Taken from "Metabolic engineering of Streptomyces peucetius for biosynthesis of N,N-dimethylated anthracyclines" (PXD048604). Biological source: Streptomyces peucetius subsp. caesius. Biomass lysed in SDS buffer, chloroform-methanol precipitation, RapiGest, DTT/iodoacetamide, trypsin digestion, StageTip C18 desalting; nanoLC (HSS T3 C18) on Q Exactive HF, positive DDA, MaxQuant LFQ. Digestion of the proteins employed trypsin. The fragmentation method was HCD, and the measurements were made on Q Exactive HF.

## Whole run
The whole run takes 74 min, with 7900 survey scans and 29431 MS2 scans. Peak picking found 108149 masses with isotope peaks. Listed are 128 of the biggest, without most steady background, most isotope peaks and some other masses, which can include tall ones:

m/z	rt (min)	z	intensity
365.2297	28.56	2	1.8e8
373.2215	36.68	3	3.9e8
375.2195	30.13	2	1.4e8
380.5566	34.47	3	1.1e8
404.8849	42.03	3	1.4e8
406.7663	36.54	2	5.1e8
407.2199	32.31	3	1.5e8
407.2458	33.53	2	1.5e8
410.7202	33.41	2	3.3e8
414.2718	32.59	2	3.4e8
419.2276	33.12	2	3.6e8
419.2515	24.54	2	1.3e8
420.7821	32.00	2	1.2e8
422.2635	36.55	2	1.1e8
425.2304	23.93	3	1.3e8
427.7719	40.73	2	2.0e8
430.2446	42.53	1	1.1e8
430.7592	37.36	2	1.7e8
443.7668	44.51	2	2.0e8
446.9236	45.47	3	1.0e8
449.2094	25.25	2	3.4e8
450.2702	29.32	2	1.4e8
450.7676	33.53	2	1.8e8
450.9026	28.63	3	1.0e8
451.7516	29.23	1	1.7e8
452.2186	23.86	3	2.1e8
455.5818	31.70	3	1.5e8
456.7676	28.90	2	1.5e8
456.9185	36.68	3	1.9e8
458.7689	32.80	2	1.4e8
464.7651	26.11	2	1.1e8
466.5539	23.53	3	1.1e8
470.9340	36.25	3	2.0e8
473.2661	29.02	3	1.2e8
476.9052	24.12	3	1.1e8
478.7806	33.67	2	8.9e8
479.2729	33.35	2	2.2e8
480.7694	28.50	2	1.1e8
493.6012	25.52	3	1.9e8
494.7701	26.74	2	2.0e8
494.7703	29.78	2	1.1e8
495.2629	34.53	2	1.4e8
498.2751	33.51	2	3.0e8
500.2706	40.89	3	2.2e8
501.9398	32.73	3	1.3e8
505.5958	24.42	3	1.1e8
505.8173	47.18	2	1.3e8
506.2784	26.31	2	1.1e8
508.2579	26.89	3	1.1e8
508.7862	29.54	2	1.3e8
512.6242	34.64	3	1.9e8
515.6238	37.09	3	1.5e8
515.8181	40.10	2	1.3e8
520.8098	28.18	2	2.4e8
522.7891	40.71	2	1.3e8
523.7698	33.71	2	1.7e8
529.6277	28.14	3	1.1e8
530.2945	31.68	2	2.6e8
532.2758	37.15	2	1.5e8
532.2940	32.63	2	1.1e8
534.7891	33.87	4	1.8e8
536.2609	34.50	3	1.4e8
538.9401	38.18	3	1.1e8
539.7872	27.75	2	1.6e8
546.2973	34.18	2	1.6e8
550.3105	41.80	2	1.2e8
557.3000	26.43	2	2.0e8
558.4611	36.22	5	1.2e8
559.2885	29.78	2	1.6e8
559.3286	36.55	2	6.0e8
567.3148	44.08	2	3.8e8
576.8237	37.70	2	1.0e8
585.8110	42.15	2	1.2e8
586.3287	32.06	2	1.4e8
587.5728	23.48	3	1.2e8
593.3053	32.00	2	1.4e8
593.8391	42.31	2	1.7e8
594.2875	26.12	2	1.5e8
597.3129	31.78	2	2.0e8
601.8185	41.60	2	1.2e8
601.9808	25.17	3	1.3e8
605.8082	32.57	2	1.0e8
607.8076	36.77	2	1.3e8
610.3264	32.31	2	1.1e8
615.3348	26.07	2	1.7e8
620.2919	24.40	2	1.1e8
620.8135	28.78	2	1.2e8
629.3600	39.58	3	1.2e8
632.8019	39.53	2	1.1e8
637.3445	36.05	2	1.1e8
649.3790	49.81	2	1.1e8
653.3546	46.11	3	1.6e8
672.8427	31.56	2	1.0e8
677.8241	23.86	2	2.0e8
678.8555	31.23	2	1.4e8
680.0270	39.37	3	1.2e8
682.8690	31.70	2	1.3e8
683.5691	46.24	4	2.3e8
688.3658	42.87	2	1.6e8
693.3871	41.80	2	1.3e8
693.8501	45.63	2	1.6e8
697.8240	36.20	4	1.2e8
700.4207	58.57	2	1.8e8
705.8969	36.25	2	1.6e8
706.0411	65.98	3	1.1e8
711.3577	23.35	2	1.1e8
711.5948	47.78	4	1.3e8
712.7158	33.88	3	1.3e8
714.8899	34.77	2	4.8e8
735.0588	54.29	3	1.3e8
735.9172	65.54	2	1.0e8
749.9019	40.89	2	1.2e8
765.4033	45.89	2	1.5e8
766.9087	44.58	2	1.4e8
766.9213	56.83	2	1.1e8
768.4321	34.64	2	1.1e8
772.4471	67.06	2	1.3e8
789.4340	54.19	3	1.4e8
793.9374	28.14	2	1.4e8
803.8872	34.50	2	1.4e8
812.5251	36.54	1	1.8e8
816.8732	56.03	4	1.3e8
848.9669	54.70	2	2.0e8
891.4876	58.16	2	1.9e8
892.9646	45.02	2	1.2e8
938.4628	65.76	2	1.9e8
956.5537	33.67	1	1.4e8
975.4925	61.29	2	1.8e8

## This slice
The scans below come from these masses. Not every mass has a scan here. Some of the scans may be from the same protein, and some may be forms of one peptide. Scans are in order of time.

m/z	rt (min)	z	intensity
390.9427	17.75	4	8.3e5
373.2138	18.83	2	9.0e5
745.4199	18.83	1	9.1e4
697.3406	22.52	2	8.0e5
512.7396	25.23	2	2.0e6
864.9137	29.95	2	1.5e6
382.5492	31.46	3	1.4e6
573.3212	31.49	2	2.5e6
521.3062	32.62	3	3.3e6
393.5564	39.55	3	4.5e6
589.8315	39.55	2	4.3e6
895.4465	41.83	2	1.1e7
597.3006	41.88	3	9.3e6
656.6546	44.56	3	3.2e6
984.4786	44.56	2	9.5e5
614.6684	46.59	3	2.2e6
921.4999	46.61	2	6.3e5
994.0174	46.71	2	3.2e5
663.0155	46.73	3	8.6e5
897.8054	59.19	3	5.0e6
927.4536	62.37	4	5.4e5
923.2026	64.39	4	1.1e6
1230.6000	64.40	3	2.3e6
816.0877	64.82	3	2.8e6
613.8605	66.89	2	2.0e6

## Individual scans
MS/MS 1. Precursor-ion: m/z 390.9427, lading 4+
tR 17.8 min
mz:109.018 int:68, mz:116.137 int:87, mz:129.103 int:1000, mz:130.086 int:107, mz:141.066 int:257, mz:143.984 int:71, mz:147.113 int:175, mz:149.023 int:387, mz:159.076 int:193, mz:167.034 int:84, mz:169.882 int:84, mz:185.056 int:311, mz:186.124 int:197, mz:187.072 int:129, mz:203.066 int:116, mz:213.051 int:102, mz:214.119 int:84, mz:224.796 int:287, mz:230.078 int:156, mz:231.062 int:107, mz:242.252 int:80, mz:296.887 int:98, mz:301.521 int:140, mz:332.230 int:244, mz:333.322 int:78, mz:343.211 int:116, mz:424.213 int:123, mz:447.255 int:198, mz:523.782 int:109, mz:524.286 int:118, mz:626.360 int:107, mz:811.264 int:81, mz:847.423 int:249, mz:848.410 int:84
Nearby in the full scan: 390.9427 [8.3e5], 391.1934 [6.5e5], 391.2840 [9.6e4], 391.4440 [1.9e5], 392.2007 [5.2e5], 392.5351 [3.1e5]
Peaks accounted for: none made
Possible identities: unknown

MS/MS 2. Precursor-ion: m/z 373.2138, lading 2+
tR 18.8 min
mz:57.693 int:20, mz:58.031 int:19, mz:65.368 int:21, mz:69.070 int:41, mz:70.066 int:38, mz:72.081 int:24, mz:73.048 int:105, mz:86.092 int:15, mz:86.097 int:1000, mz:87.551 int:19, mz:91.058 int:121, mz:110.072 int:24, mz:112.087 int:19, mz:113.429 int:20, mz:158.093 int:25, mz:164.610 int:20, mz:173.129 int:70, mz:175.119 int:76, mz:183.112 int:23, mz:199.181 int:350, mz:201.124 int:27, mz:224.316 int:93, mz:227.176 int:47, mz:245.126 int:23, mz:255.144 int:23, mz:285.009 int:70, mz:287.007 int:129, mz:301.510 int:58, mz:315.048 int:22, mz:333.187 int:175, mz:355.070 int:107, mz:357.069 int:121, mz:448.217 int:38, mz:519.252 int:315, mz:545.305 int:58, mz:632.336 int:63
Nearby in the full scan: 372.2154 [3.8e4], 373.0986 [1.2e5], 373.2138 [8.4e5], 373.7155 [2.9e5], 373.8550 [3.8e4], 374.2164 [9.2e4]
Peaks accounted for: 175.119 y1, 333.187 y3, 448.217 y4, 519.252 y5, 632.336 y6, 227.176 b2, 158.093 y1-NH3, 245.126 y2-NH3, 199.181 a2, 86.097 L/I immonium, 112.087 R-NH3 immonium
Possible identities:
1. IIADASR (highly likely, 90%)
2. LLADASR (less likely, 5%)
These differ only by I and L, which have the same mass.
From: Pyridoxal 5'-phosphate synthase subunit PdxS (pdxS, A0ABY6I5F9)

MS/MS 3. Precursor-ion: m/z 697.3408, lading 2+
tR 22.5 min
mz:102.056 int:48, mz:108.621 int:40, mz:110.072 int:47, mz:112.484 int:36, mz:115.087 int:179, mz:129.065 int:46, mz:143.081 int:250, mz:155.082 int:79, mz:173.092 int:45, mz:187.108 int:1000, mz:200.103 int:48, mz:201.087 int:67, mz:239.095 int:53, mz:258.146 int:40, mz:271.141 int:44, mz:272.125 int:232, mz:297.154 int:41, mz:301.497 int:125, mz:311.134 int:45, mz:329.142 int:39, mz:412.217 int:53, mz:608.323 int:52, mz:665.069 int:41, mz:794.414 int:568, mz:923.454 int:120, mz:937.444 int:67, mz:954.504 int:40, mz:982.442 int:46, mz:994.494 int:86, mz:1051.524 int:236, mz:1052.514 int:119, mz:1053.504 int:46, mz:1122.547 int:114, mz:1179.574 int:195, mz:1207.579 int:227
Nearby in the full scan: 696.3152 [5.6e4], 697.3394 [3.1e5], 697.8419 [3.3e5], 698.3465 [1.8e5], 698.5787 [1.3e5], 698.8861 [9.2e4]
Peaks accounted for: 187.108 y2, 258.146 y3, 412.217 y5, 794.414 y8, 923.454 y9, 994.494 y10, 1051.524 y11, 1122.547 y12, 143.081 b2, 272.125 b3, 982.442 b10, 1207.579 b13, 297.154 y4-H2O, 115.087 a2, 1179.574 a13, 129.065 internal AG, 155.082 internal PG, 173.092 internal AE-CO, 200.103 internal AGA, 201.087 internal AE, 102.056 E immonium
Possible identities:
1. AAEAGAEPREPGAPA (almost certain, 99%)

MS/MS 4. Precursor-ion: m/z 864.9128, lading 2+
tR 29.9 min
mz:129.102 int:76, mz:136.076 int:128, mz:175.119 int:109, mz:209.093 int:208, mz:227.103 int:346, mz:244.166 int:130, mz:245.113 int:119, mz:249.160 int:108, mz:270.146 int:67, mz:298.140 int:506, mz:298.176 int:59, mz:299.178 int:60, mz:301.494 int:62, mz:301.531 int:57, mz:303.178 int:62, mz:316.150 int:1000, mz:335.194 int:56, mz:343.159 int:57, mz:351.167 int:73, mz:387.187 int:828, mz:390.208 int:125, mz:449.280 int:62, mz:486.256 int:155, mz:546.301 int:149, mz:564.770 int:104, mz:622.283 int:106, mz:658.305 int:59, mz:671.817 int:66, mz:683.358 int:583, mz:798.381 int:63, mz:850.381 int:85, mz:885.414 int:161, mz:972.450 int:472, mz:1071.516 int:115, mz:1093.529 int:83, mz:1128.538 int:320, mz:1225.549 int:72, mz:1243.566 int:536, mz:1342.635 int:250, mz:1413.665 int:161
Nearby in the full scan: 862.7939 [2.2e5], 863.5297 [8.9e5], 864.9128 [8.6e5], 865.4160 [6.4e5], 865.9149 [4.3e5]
Peaks accounted for: 175.119 y1, 303.178 y3, 390.208 y4, 546.301 y6, 683.358 y7, 798.381 y8, 885.414 y9, 972.450 y10, 1071.516 y11, 1128.538 y12, 564.770 y12^2, 1243.566 y13, 622.283 y13^2, 1342.635 y14, 671.817 y14^2, 1413.665 y15, 245.113 b2, 316.150 b3, 387.187 b4, 486.256 b5, 658.305 b7, 1225.549 y13-H2O, 227.103 b2-H2O, 298.140 b3-H2O, 343.159 internal AVDG
Possible identities:
1. [Acetyl]-TTAAVDGVSSDHGVSGAR (almost certain, 99%)

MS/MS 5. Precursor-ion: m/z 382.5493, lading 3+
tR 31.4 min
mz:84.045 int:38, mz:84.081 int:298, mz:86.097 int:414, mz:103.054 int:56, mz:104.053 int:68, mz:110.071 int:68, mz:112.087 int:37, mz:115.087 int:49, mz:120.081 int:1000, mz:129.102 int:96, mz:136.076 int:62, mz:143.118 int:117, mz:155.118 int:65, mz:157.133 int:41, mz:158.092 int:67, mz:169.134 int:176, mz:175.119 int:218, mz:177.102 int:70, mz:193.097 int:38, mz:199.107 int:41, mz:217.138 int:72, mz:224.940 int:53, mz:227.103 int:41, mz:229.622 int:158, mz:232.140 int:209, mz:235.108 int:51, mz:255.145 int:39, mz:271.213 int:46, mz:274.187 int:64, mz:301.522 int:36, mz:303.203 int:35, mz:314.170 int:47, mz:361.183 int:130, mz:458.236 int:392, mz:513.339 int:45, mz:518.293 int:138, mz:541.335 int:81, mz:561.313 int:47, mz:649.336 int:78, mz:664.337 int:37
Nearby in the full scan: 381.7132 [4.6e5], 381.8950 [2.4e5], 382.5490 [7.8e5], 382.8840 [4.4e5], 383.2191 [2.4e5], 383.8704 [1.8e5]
Peaks accounted for: 175.119 y1, 232.140 y2, 361.183 y3, 458.236 y4, 229.622 y4^2, 541.335 b5, 158.092 y1-NH3, 513.339 a5, 199.107 internal PE-CO, 227.103 internal PE, 314.170 internal LEA, 84.045 E-H2O immonium, 84.081 K-NH3 immonium, 86.097 L/I immonium, 112.087 R-NH3 immonium, 120.081 F immonium
Possible identities:
1. KVLEAFPEGR (almost certain, 99%)
From: Phosphoenolpyruvate-protein phosphotransferase (ptsP, A0ABY6I2E0)

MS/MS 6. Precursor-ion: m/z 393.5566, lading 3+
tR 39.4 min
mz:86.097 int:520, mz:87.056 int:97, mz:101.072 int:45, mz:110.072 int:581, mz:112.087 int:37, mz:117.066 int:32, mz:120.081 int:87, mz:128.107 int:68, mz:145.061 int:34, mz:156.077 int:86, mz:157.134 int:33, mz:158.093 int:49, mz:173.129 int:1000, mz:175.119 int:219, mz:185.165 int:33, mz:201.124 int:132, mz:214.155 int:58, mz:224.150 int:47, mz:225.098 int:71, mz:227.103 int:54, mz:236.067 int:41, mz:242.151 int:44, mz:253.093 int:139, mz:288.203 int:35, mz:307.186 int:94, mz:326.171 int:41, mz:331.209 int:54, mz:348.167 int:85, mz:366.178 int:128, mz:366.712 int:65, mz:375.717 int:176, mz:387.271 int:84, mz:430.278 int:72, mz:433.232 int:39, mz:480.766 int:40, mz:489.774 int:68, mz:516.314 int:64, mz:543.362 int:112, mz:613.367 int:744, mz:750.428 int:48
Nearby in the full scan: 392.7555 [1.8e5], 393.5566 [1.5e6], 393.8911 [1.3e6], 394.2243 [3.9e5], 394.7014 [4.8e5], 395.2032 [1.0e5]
Peaks accounted for: 175.119 y1, 288.203 y2, 387.271 y3, 516.314 y4, 613.367 y5, 307.186 y5^2, 750.428 y6, 375.717 y6^2, 433.232 y7^2, 489.774 y8^2, 201.124 b2, 158.093 y1-NH3, 366.712 y6-H2O^2, 480.766 y8-H2O^2, 173.129 a2, 225.098 internal DH-CO, 227.103 internal PE, 253.093 internal DH, 326.171 internal PEV, 366.178 internal LDH, 86.097 L/I immonium, 110.072 H immonium, 112.087 R-NH3 immonium
Possible identities:
1. SLLDHPEVLR (almost certain, 99%)
From: Phosphoenolpyruvate-protein phosphotransferase (ptsP, A0ABY6I2E0)

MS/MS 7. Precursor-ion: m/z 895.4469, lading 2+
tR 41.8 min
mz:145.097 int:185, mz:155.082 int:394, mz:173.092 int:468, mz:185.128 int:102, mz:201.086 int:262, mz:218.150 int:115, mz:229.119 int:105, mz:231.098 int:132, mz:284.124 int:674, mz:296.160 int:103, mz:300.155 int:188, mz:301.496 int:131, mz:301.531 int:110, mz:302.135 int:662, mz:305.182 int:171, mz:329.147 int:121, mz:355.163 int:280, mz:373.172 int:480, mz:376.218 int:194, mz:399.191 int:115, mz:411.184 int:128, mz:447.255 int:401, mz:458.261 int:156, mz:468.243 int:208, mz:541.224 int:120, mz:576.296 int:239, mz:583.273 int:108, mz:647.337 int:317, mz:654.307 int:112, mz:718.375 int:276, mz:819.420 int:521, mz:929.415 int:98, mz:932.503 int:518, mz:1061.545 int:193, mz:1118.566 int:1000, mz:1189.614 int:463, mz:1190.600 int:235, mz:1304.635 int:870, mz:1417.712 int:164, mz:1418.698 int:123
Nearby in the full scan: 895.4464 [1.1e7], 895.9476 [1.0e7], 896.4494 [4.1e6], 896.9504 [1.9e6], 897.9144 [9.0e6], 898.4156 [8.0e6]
Peaks accounted for: 218.150 y2, 305.182 y3, 376.218 y4, 447.255 y5, 576.296 y6, 647.337 y7, 718.375 y8, 819.420 y9, 932.503 y10, 1061.545 y11, 1118.566 y12, 1189.614 y13, 1304.635 y14, 1417.712 y15, 173.092 b2, 302.135 b3, 373.172 b4, 155.082 b2-H2O, 284.124 b3-H2O, 355.163 b4-H2O, 468.243 b5-H2O, 583.273 b6-H2O, 654.307 b7-H2O, 145.097 a2, 185.128 internal AL, 201.086 internal EA, 229.119 internal LD, 231.098 internal TE, 300.155 internal ALD
Possible identities:
1. ATEALDAGELTAAEAASAK (almost certain, 99%)

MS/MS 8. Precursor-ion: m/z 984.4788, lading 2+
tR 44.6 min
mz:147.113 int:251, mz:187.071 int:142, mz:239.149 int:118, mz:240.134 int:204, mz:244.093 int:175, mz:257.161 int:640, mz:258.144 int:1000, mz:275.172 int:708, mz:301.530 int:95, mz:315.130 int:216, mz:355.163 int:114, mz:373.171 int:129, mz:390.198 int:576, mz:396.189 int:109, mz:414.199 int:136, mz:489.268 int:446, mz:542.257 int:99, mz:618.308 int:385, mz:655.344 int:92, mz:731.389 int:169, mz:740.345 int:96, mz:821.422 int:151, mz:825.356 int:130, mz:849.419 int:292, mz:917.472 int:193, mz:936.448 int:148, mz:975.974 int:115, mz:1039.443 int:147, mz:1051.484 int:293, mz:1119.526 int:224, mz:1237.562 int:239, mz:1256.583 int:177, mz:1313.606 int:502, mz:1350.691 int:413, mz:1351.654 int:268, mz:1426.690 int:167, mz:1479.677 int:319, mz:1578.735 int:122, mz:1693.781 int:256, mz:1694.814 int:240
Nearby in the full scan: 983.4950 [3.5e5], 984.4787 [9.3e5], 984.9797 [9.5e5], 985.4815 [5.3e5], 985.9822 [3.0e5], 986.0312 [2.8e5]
Peaks accounted for: 147.113 y1, 275.172 y2, 390.198 y3, 489.268 y4, 618.308 y5, 731.389 y6, 917.472 y7, 1119.526 y9, 1256.583 y10, 1313.606 y11, 1426.690 y12, 414.199 b5, 542.257 b6, 655.344 b7, 849.419 b9, 936.448 b10, 1051.484 b11, 1237.562 b12, 1479.677 b14, 740.345 b14^2, 1578.735 b15, 1693.781 b16, 257.161 y2-H2O, 258.144 y2-NH3, 373.171 y3-NH3, 396.189 b5-H2O, 821.422 a9, 975.974 precursor-NH3^2, 187.071 internal GE, 244.093 internal DQ, 315.130 internal GEQ
Possible identities:
1. AGVGEQLGHSDWLEVDQK (almost certain, 99%)

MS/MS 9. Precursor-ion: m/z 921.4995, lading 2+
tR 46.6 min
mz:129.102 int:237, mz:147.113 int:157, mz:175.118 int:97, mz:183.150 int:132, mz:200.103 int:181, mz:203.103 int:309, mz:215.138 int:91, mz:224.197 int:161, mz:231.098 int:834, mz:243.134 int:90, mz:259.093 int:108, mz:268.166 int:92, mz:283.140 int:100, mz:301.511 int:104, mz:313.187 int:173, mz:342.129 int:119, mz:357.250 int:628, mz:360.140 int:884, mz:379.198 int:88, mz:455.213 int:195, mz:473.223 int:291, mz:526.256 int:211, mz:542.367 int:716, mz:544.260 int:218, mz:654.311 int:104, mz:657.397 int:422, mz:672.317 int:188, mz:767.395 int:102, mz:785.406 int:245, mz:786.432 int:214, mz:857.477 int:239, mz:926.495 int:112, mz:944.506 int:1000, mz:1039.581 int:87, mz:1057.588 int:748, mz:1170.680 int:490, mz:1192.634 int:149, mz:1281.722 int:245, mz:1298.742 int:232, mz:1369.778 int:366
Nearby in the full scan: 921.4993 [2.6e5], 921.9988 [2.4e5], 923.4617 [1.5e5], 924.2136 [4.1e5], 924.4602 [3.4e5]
Peaks accounted for: 147.113 y1, 357.250 y3, 542.367 y5, 657.397 y6, 786.432 y7, 857.477 y8, 944.506 y9, 1057.588 y10, 1170.680 y11, 1298.742 y12, 1369.778 y13, 231.098 b2, 360.140 b3, 473.223 b4, 544.260 b5, 672.317 b6, 785.406 b7, 129.102 y1-H2O, 926.495 y9-H2O, 1039.581 y10-H2O, 1281.722 y12-NH3, 342.129 b3-H2O, 455.213 b4-H2O, 526.256 b5-H2O, 654.311 b6-H2O, 767.395 b7-H2O, 203.103 a2, 200.103 internal AQ, 215.138 internal EL-CO, 243.134 internal EL, 259.093 internal EE, 313.187 internal LAQ
Possible identities:
1. TEELAQLISAEN[Deamidated]GKPIK (more likely than not, 65%)
2. TEEIAQLISAEN[Deamidated]GKPIK (less likely, 35%)
These differ only by I and L, which have the same mass.

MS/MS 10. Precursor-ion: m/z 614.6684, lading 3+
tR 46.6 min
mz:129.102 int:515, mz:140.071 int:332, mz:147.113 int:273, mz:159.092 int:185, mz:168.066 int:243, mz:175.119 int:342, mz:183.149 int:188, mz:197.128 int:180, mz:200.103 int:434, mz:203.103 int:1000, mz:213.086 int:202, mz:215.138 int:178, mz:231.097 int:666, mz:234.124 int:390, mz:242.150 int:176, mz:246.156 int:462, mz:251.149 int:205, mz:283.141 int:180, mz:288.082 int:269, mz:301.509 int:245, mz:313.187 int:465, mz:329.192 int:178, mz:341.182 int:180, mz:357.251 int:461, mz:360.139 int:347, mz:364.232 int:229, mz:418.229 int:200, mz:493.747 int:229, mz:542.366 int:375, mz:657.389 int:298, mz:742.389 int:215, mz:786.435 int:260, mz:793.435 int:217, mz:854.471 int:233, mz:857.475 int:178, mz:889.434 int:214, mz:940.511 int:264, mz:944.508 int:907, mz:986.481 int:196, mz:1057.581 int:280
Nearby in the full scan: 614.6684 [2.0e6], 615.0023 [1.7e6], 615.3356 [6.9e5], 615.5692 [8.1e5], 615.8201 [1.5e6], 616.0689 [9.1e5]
Peaks accounted for: 147.113 y1, 357.251 y3, 542.366 y5, 657.389 y6, 786.435 y7, 857.475 y8, 944.508 y9, 1057.581 y10, 231.097 b2, 360.139 b3, 129.102 y1-H2O, 213.086 b2-H2O, 203.103 a2, 200.103 internal AQ, 242.150 internal QL, 313.187 internal LAQ
Possible identities:
1. TEELAQLISAEN[Deamidated]GKPIK (more likely than not, 65%)
2. TEEIAQLISAEN[Deamidated]GKPIK (less likely, 35%)
These differ only by I and L, which have the same mass.

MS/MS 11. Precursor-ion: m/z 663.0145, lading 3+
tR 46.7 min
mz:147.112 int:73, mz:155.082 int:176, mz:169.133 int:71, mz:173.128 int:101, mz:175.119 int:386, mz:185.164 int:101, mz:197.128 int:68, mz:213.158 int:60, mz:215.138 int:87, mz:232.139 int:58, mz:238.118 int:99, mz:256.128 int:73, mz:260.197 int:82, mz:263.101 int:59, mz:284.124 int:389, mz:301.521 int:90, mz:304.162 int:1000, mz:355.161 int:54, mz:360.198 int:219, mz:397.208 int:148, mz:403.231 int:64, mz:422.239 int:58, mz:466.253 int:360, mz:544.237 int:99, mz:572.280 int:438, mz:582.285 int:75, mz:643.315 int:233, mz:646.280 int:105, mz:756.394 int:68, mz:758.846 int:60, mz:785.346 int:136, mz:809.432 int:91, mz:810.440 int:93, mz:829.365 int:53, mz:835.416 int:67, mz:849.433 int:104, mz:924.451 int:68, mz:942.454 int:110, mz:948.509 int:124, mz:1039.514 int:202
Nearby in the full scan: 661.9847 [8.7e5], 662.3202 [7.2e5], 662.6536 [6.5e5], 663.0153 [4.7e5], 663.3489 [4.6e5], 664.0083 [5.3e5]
Peaks accounted for: 175.119 y1, 360.198 y3, 238.118 y4^2, 572.280 y5, 643.315 y6, 756.394 y7, 942.454 y9, 1039.514 y10, 849.433 b10, 948.509 b11, 924.451 y9-H2O, 284.124 internal PGE, 355.161 internal PGEA, 397.208 internal PGEL
Possible identities:
1. IPGVPGEAAGVPGELAPDANR (highly likely, 90%)

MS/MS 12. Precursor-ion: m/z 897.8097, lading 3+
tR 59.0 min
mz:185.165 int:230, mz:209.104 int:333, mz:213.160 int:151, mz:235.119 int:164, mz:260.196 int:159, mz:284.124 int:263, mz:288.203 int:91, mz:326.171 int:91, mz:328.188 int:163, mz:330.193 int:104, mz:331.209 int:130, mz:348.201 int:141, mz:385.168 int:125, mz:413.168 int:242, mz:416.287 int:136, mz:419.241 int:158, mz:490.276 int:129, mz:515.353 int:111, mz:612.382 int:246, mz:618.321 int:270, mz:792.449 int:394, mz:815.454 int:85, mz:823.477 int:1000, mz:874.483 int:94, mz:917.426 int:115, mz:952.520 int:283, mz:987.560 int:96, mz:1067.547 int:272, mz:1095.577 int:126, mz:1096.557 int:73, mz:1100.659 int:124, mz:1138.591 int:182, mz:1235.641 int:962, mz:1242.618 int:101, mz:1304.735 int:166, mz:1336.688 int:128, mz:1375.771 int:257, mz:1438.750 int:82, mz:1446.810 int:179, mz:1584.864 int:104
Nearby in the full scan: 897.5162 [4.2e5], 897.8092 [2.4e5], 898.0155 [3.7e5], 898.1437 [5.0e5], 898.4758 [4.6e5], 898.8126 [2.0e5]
Peaks accounted for: 331.209 y3, 612.382 y6, 823.477 y8, 952.520 y9, 1067.547 y10, 1138.591 y11, 1235.641 y12, 618.321 y12^2, 1336.688 y13, 213.160 b2, 328.188 b3, 1095.577 b11, 1242.618 b12, 1438.750 b14-H2O, 185.165 a2, 284.124 internal PAD, 326.171 internal PLD, 413.168 internal PADE
Possible identities:
1. VLDAGADKPLDFLTPADEPNPALGVR (highly likely, 90%)
From: Phosphoenolpyruvate-protein phosphotransferase (ptsP, A0ABY6I2E0)
Likely also present: LPHAAGFLIETEVGVLK, 2+, precursor 897.52. Ions: 260.196 y2, 348.201 b3, 416.287 y4, 419.241 b4, 490.276 b5, 515.353 y5, 874.483 y8, 1100.659 y10

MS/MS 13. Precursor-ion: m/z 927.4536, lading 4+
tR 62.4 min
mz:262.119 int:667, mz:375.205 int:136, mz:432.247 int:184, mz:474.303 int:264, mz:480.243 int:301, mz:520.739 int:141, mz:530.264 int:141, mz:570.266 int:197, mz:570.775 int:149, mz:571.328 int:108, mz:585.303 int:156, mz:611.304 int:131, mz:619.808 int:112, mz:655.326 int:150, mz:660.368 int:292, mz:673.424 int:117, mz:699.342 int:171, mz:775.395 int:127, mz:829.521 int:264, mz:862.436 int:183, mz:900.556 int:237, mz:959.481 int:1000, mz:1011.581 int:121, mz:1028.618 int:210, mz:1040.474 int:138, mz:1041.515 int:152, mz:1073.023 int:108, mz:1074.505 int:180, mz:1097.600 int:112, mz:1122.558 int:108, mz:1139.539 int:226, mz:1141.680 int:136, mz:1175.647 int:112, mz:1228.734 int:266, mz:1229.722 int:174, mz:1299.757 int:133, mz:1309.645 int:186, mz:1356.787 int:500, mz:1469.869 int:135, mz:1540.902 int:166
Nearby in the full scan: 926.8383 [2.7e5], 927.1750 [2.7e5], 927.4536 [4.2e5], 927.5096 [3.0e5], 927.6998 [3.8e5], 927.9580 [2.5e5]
Peaks accounted for: 474.303 y4, 660.368 y6, 775.395 y7, 862.436 y8, 959.481 y9, 480.243 y9^2, 1074.505 y10, 1073.023 y21^2, 1309.645 y26^2, 262.119 b2, 375.205 b3, 571.328 b5, 530.264 internal PFGLD
Possible identities:
1. FNLPVSDDSLADSSLAM[Oxidation]GGRPAPFGLDPSDADTVVR as its M+1 isotope (highly likely, 90%)

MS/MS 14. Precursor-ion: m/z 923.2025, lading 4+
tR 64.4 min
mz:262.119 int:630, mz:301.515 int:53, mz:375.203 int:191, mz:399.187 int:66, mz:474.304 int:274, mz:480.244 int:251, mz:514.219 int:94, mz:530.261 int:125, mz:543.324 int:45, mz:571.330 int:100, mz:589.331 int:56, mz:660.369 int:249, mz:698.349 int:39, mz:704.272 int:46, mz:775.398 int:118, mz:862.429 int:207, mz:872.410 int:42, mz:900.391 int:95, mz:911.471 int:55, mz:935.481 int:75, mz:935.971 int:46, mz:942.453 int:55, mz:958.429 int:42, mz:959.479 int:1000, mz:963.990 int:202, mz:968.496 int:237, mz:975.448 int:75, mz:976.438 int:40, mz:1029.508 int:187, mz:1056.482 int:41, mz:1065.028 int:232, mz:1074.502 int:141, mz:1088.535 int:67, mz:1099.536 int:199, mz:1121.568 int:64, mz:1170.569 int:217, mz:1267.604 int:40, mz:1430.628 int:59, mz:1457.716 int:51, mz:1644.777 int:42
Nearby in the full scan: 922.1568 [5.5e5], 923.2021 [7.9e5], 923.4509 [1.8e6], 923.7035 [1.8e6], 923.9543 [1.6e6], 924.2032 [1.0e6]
Peaks accounted for: 474.304 y4, 589.331 y5, 660.369 y6, 775.398 y7, 862.429 y8, 959.479 y9, 480.244 y9^2, 1074.502 y10, 935.481 y18^2, 963.990 y19^2, 1029.508 y20^2, 1065.028 y21^2, 1121.568 y22^2, 262.119 b2, 375.203 b3, 571.330 b5, 975.448 b9, 1088.535 b10, 942.453 y9-NH3, 1170.569 y11-NH3, 399.187 internal PVSD, 514.219 internal PVSDD, 530.261 internal PFGLD
Possible identities:
1. FNLPVSDDSLADSSLAMGGRPAPFGLDPSDADTVVR (highly likely, 90%)

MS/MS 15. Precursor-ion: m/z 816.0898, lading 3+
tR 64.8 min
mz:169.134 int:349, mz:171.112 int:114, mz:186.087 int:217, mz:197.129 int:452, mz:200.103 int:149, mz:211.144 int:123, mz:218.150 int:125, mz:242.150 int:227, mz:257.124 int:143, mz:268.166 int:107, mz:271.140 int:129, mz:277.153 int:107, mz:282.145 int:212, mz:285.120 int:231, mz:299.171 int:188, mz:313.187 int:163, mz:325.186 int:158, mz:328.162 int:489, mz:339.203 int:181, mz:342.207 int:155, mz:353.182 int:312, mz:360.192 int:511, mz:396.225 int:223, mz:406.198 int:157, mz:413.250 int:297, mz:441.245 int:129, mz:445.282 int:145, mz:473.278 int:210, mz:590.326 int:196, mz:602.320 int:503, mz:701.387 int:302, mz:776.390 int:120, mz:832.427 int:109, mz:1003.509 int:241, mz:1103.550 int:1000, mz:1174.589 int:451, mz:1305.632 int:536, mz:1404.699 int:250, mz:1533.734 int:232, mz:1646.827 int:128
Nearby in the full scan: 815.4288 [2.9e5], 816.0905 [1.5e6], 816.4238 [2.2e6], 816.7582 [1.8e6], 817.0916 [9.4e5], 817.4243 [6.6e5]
Peaks accounted for: 218.150 y2, 590.326 y5, 353.182 y6^2, 776.390 y7, 1103.550 y10, 1174.589 y11, 1305.632 y12, 1404.699 y13, 1533.734 y14, 1646.827 y15, 1003.509 y18^2, 271.140 b3, 328.162 b4, 441.245 b5, 413.250 a5, 169.134 internal PV-CO, 171.112 internal GL, 186.087 internal QG, 197.129 internal PV, 200.103 internal AQ, 211.144 internal LP, 257.124 internal AQG, 268.166 internal GLP, 277.153 internal YL, 299.171 internal QGL, 360.192 internal PVY, 396.225 internal QGLP, 406.198 internal YLE, 473.278 internal LPVY, 602.320 internal PVYLE, 701.387 internal PVYLEV
Possible identities:
1. AAQGLPVYLEVMAPMVADRTDAK (almost certain, 99%)
From: Phosphoenolpyruvate-protein phosphotransferase (ptsP, A0ABY6I2E0)

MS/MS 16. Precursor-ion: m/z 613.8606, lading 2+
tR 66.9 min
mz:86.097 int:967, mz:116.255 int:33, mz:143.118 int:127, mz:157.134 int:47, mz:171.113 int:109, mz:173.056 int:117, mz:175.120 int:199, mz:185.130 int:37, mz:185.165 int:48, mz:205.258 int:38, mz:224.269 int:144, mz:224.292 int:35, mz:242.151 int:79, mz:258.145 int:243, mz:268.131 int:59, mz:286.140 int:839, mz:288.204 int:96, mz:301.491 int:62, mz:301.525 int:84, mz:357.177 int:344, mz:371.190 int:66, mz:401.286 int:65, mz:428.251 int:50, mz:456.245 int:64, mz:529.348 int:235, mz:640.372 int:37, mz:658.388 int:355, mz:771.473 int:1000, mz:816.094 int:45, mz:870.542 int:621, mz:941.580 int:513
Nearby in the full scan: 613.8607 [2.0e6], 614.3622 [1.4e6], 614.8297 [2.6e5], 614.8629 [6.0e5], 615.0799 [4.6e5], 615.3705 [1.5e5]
Peaks accounted for: 175.120 y1, 288.204 y2, 401.286 y3, 529.348 y4, 658.388 y5, 771.473 y6, 870.542 y7, 941.580 y8, 173.056 b2, 286.140 b3, 357.177 b4, 456.245 b5, 640.372 y5-H2O, 268.131 b3-H2O, 258.145 a3, 428.251 a5, 143.118 internal GL-CO, 157.134 internal LA-CO, 171.113 internal GL, 185.130 internal LA, 242.151 internal QI, 371.190 internal LEQ, 86.097 L/I immonium
Possible identities:
1. DGLAVLEQILR (almost certain, 99%)

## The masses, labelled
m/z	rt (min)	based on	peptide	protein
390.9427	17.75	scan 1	not assigned	-
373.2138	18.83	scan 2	IIADASR	pdxS
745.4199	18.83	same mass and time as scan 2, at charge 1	IIADASR	pdxS
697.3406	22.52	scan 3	AAEAGAEPREPGAPA	-
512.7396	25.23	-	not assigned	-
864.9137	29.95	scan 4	[Acetyl]-TTAAVDGVSSDHGVSGAR	-
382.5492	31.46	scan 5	KVLEAFPEGR	ptsP
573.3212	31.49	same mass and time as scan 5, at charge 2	KVLEAFPEGR	ptsP
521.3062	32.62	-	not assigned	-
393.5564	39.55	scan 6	SLLDHPEVLR	ptsP
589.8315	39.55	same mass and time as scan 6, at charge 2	SLLDHPEVLR	ptsP
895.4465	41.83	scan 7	ATEALDAGELTAAEAASAK	-
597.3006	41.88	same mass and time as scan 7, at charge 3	ATEALDAGELTAAEAASAK	-
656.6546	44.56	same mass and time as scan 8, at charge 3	AGVGEQLGHSDWLEVDQK	-
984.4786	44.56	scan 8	AGVGEQLGHSDWLEVDQK	-
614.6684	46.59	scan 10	TEELAQLISAEN[Deamidated]GKPIK (I or L uncertain)	-
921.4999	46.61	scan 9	TEELAQLISAEN[Deamidated]GKPIK (I or L uncertain)	-
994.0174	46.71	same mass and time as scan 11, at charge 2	IPGVPGEAAGVPGELAPDANR	-
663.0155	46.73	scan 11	IPGVPGEAAGVPGELAPDANR	-
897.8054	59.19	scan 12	VLDAGADKPLDFLTPADEPNPALGVR	ptsP
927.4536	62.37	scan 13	FNLPVSDDSLADSSLAM[Oxidation]GGRPAPFGLDPSDADTVVR as its M+1 isotope	-
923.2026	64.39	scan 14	FNLPVSDDSLADSSLAMGGRPAPFGLDPSDADTVVR	-
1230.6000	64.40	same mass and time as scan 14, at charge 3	FNLPVSDDSLADSSLAMGGRPAPFGLDPSDADTVVR	-
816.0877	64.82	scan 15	AAQGLPVYLEVMAPMVADRTDAK	ptsP
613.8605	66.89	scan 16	DGLAVLEQILR	-

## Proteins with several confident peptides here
- Scans 5, 6, 12 and 15: 4 peptides of Phosphoenolpyruvate-protein phosphotransferase (ptsP, A0ABY6I2E0). These scans cover residues 312-321, 326-351, 355-364 and 373-395 of its 556 residues.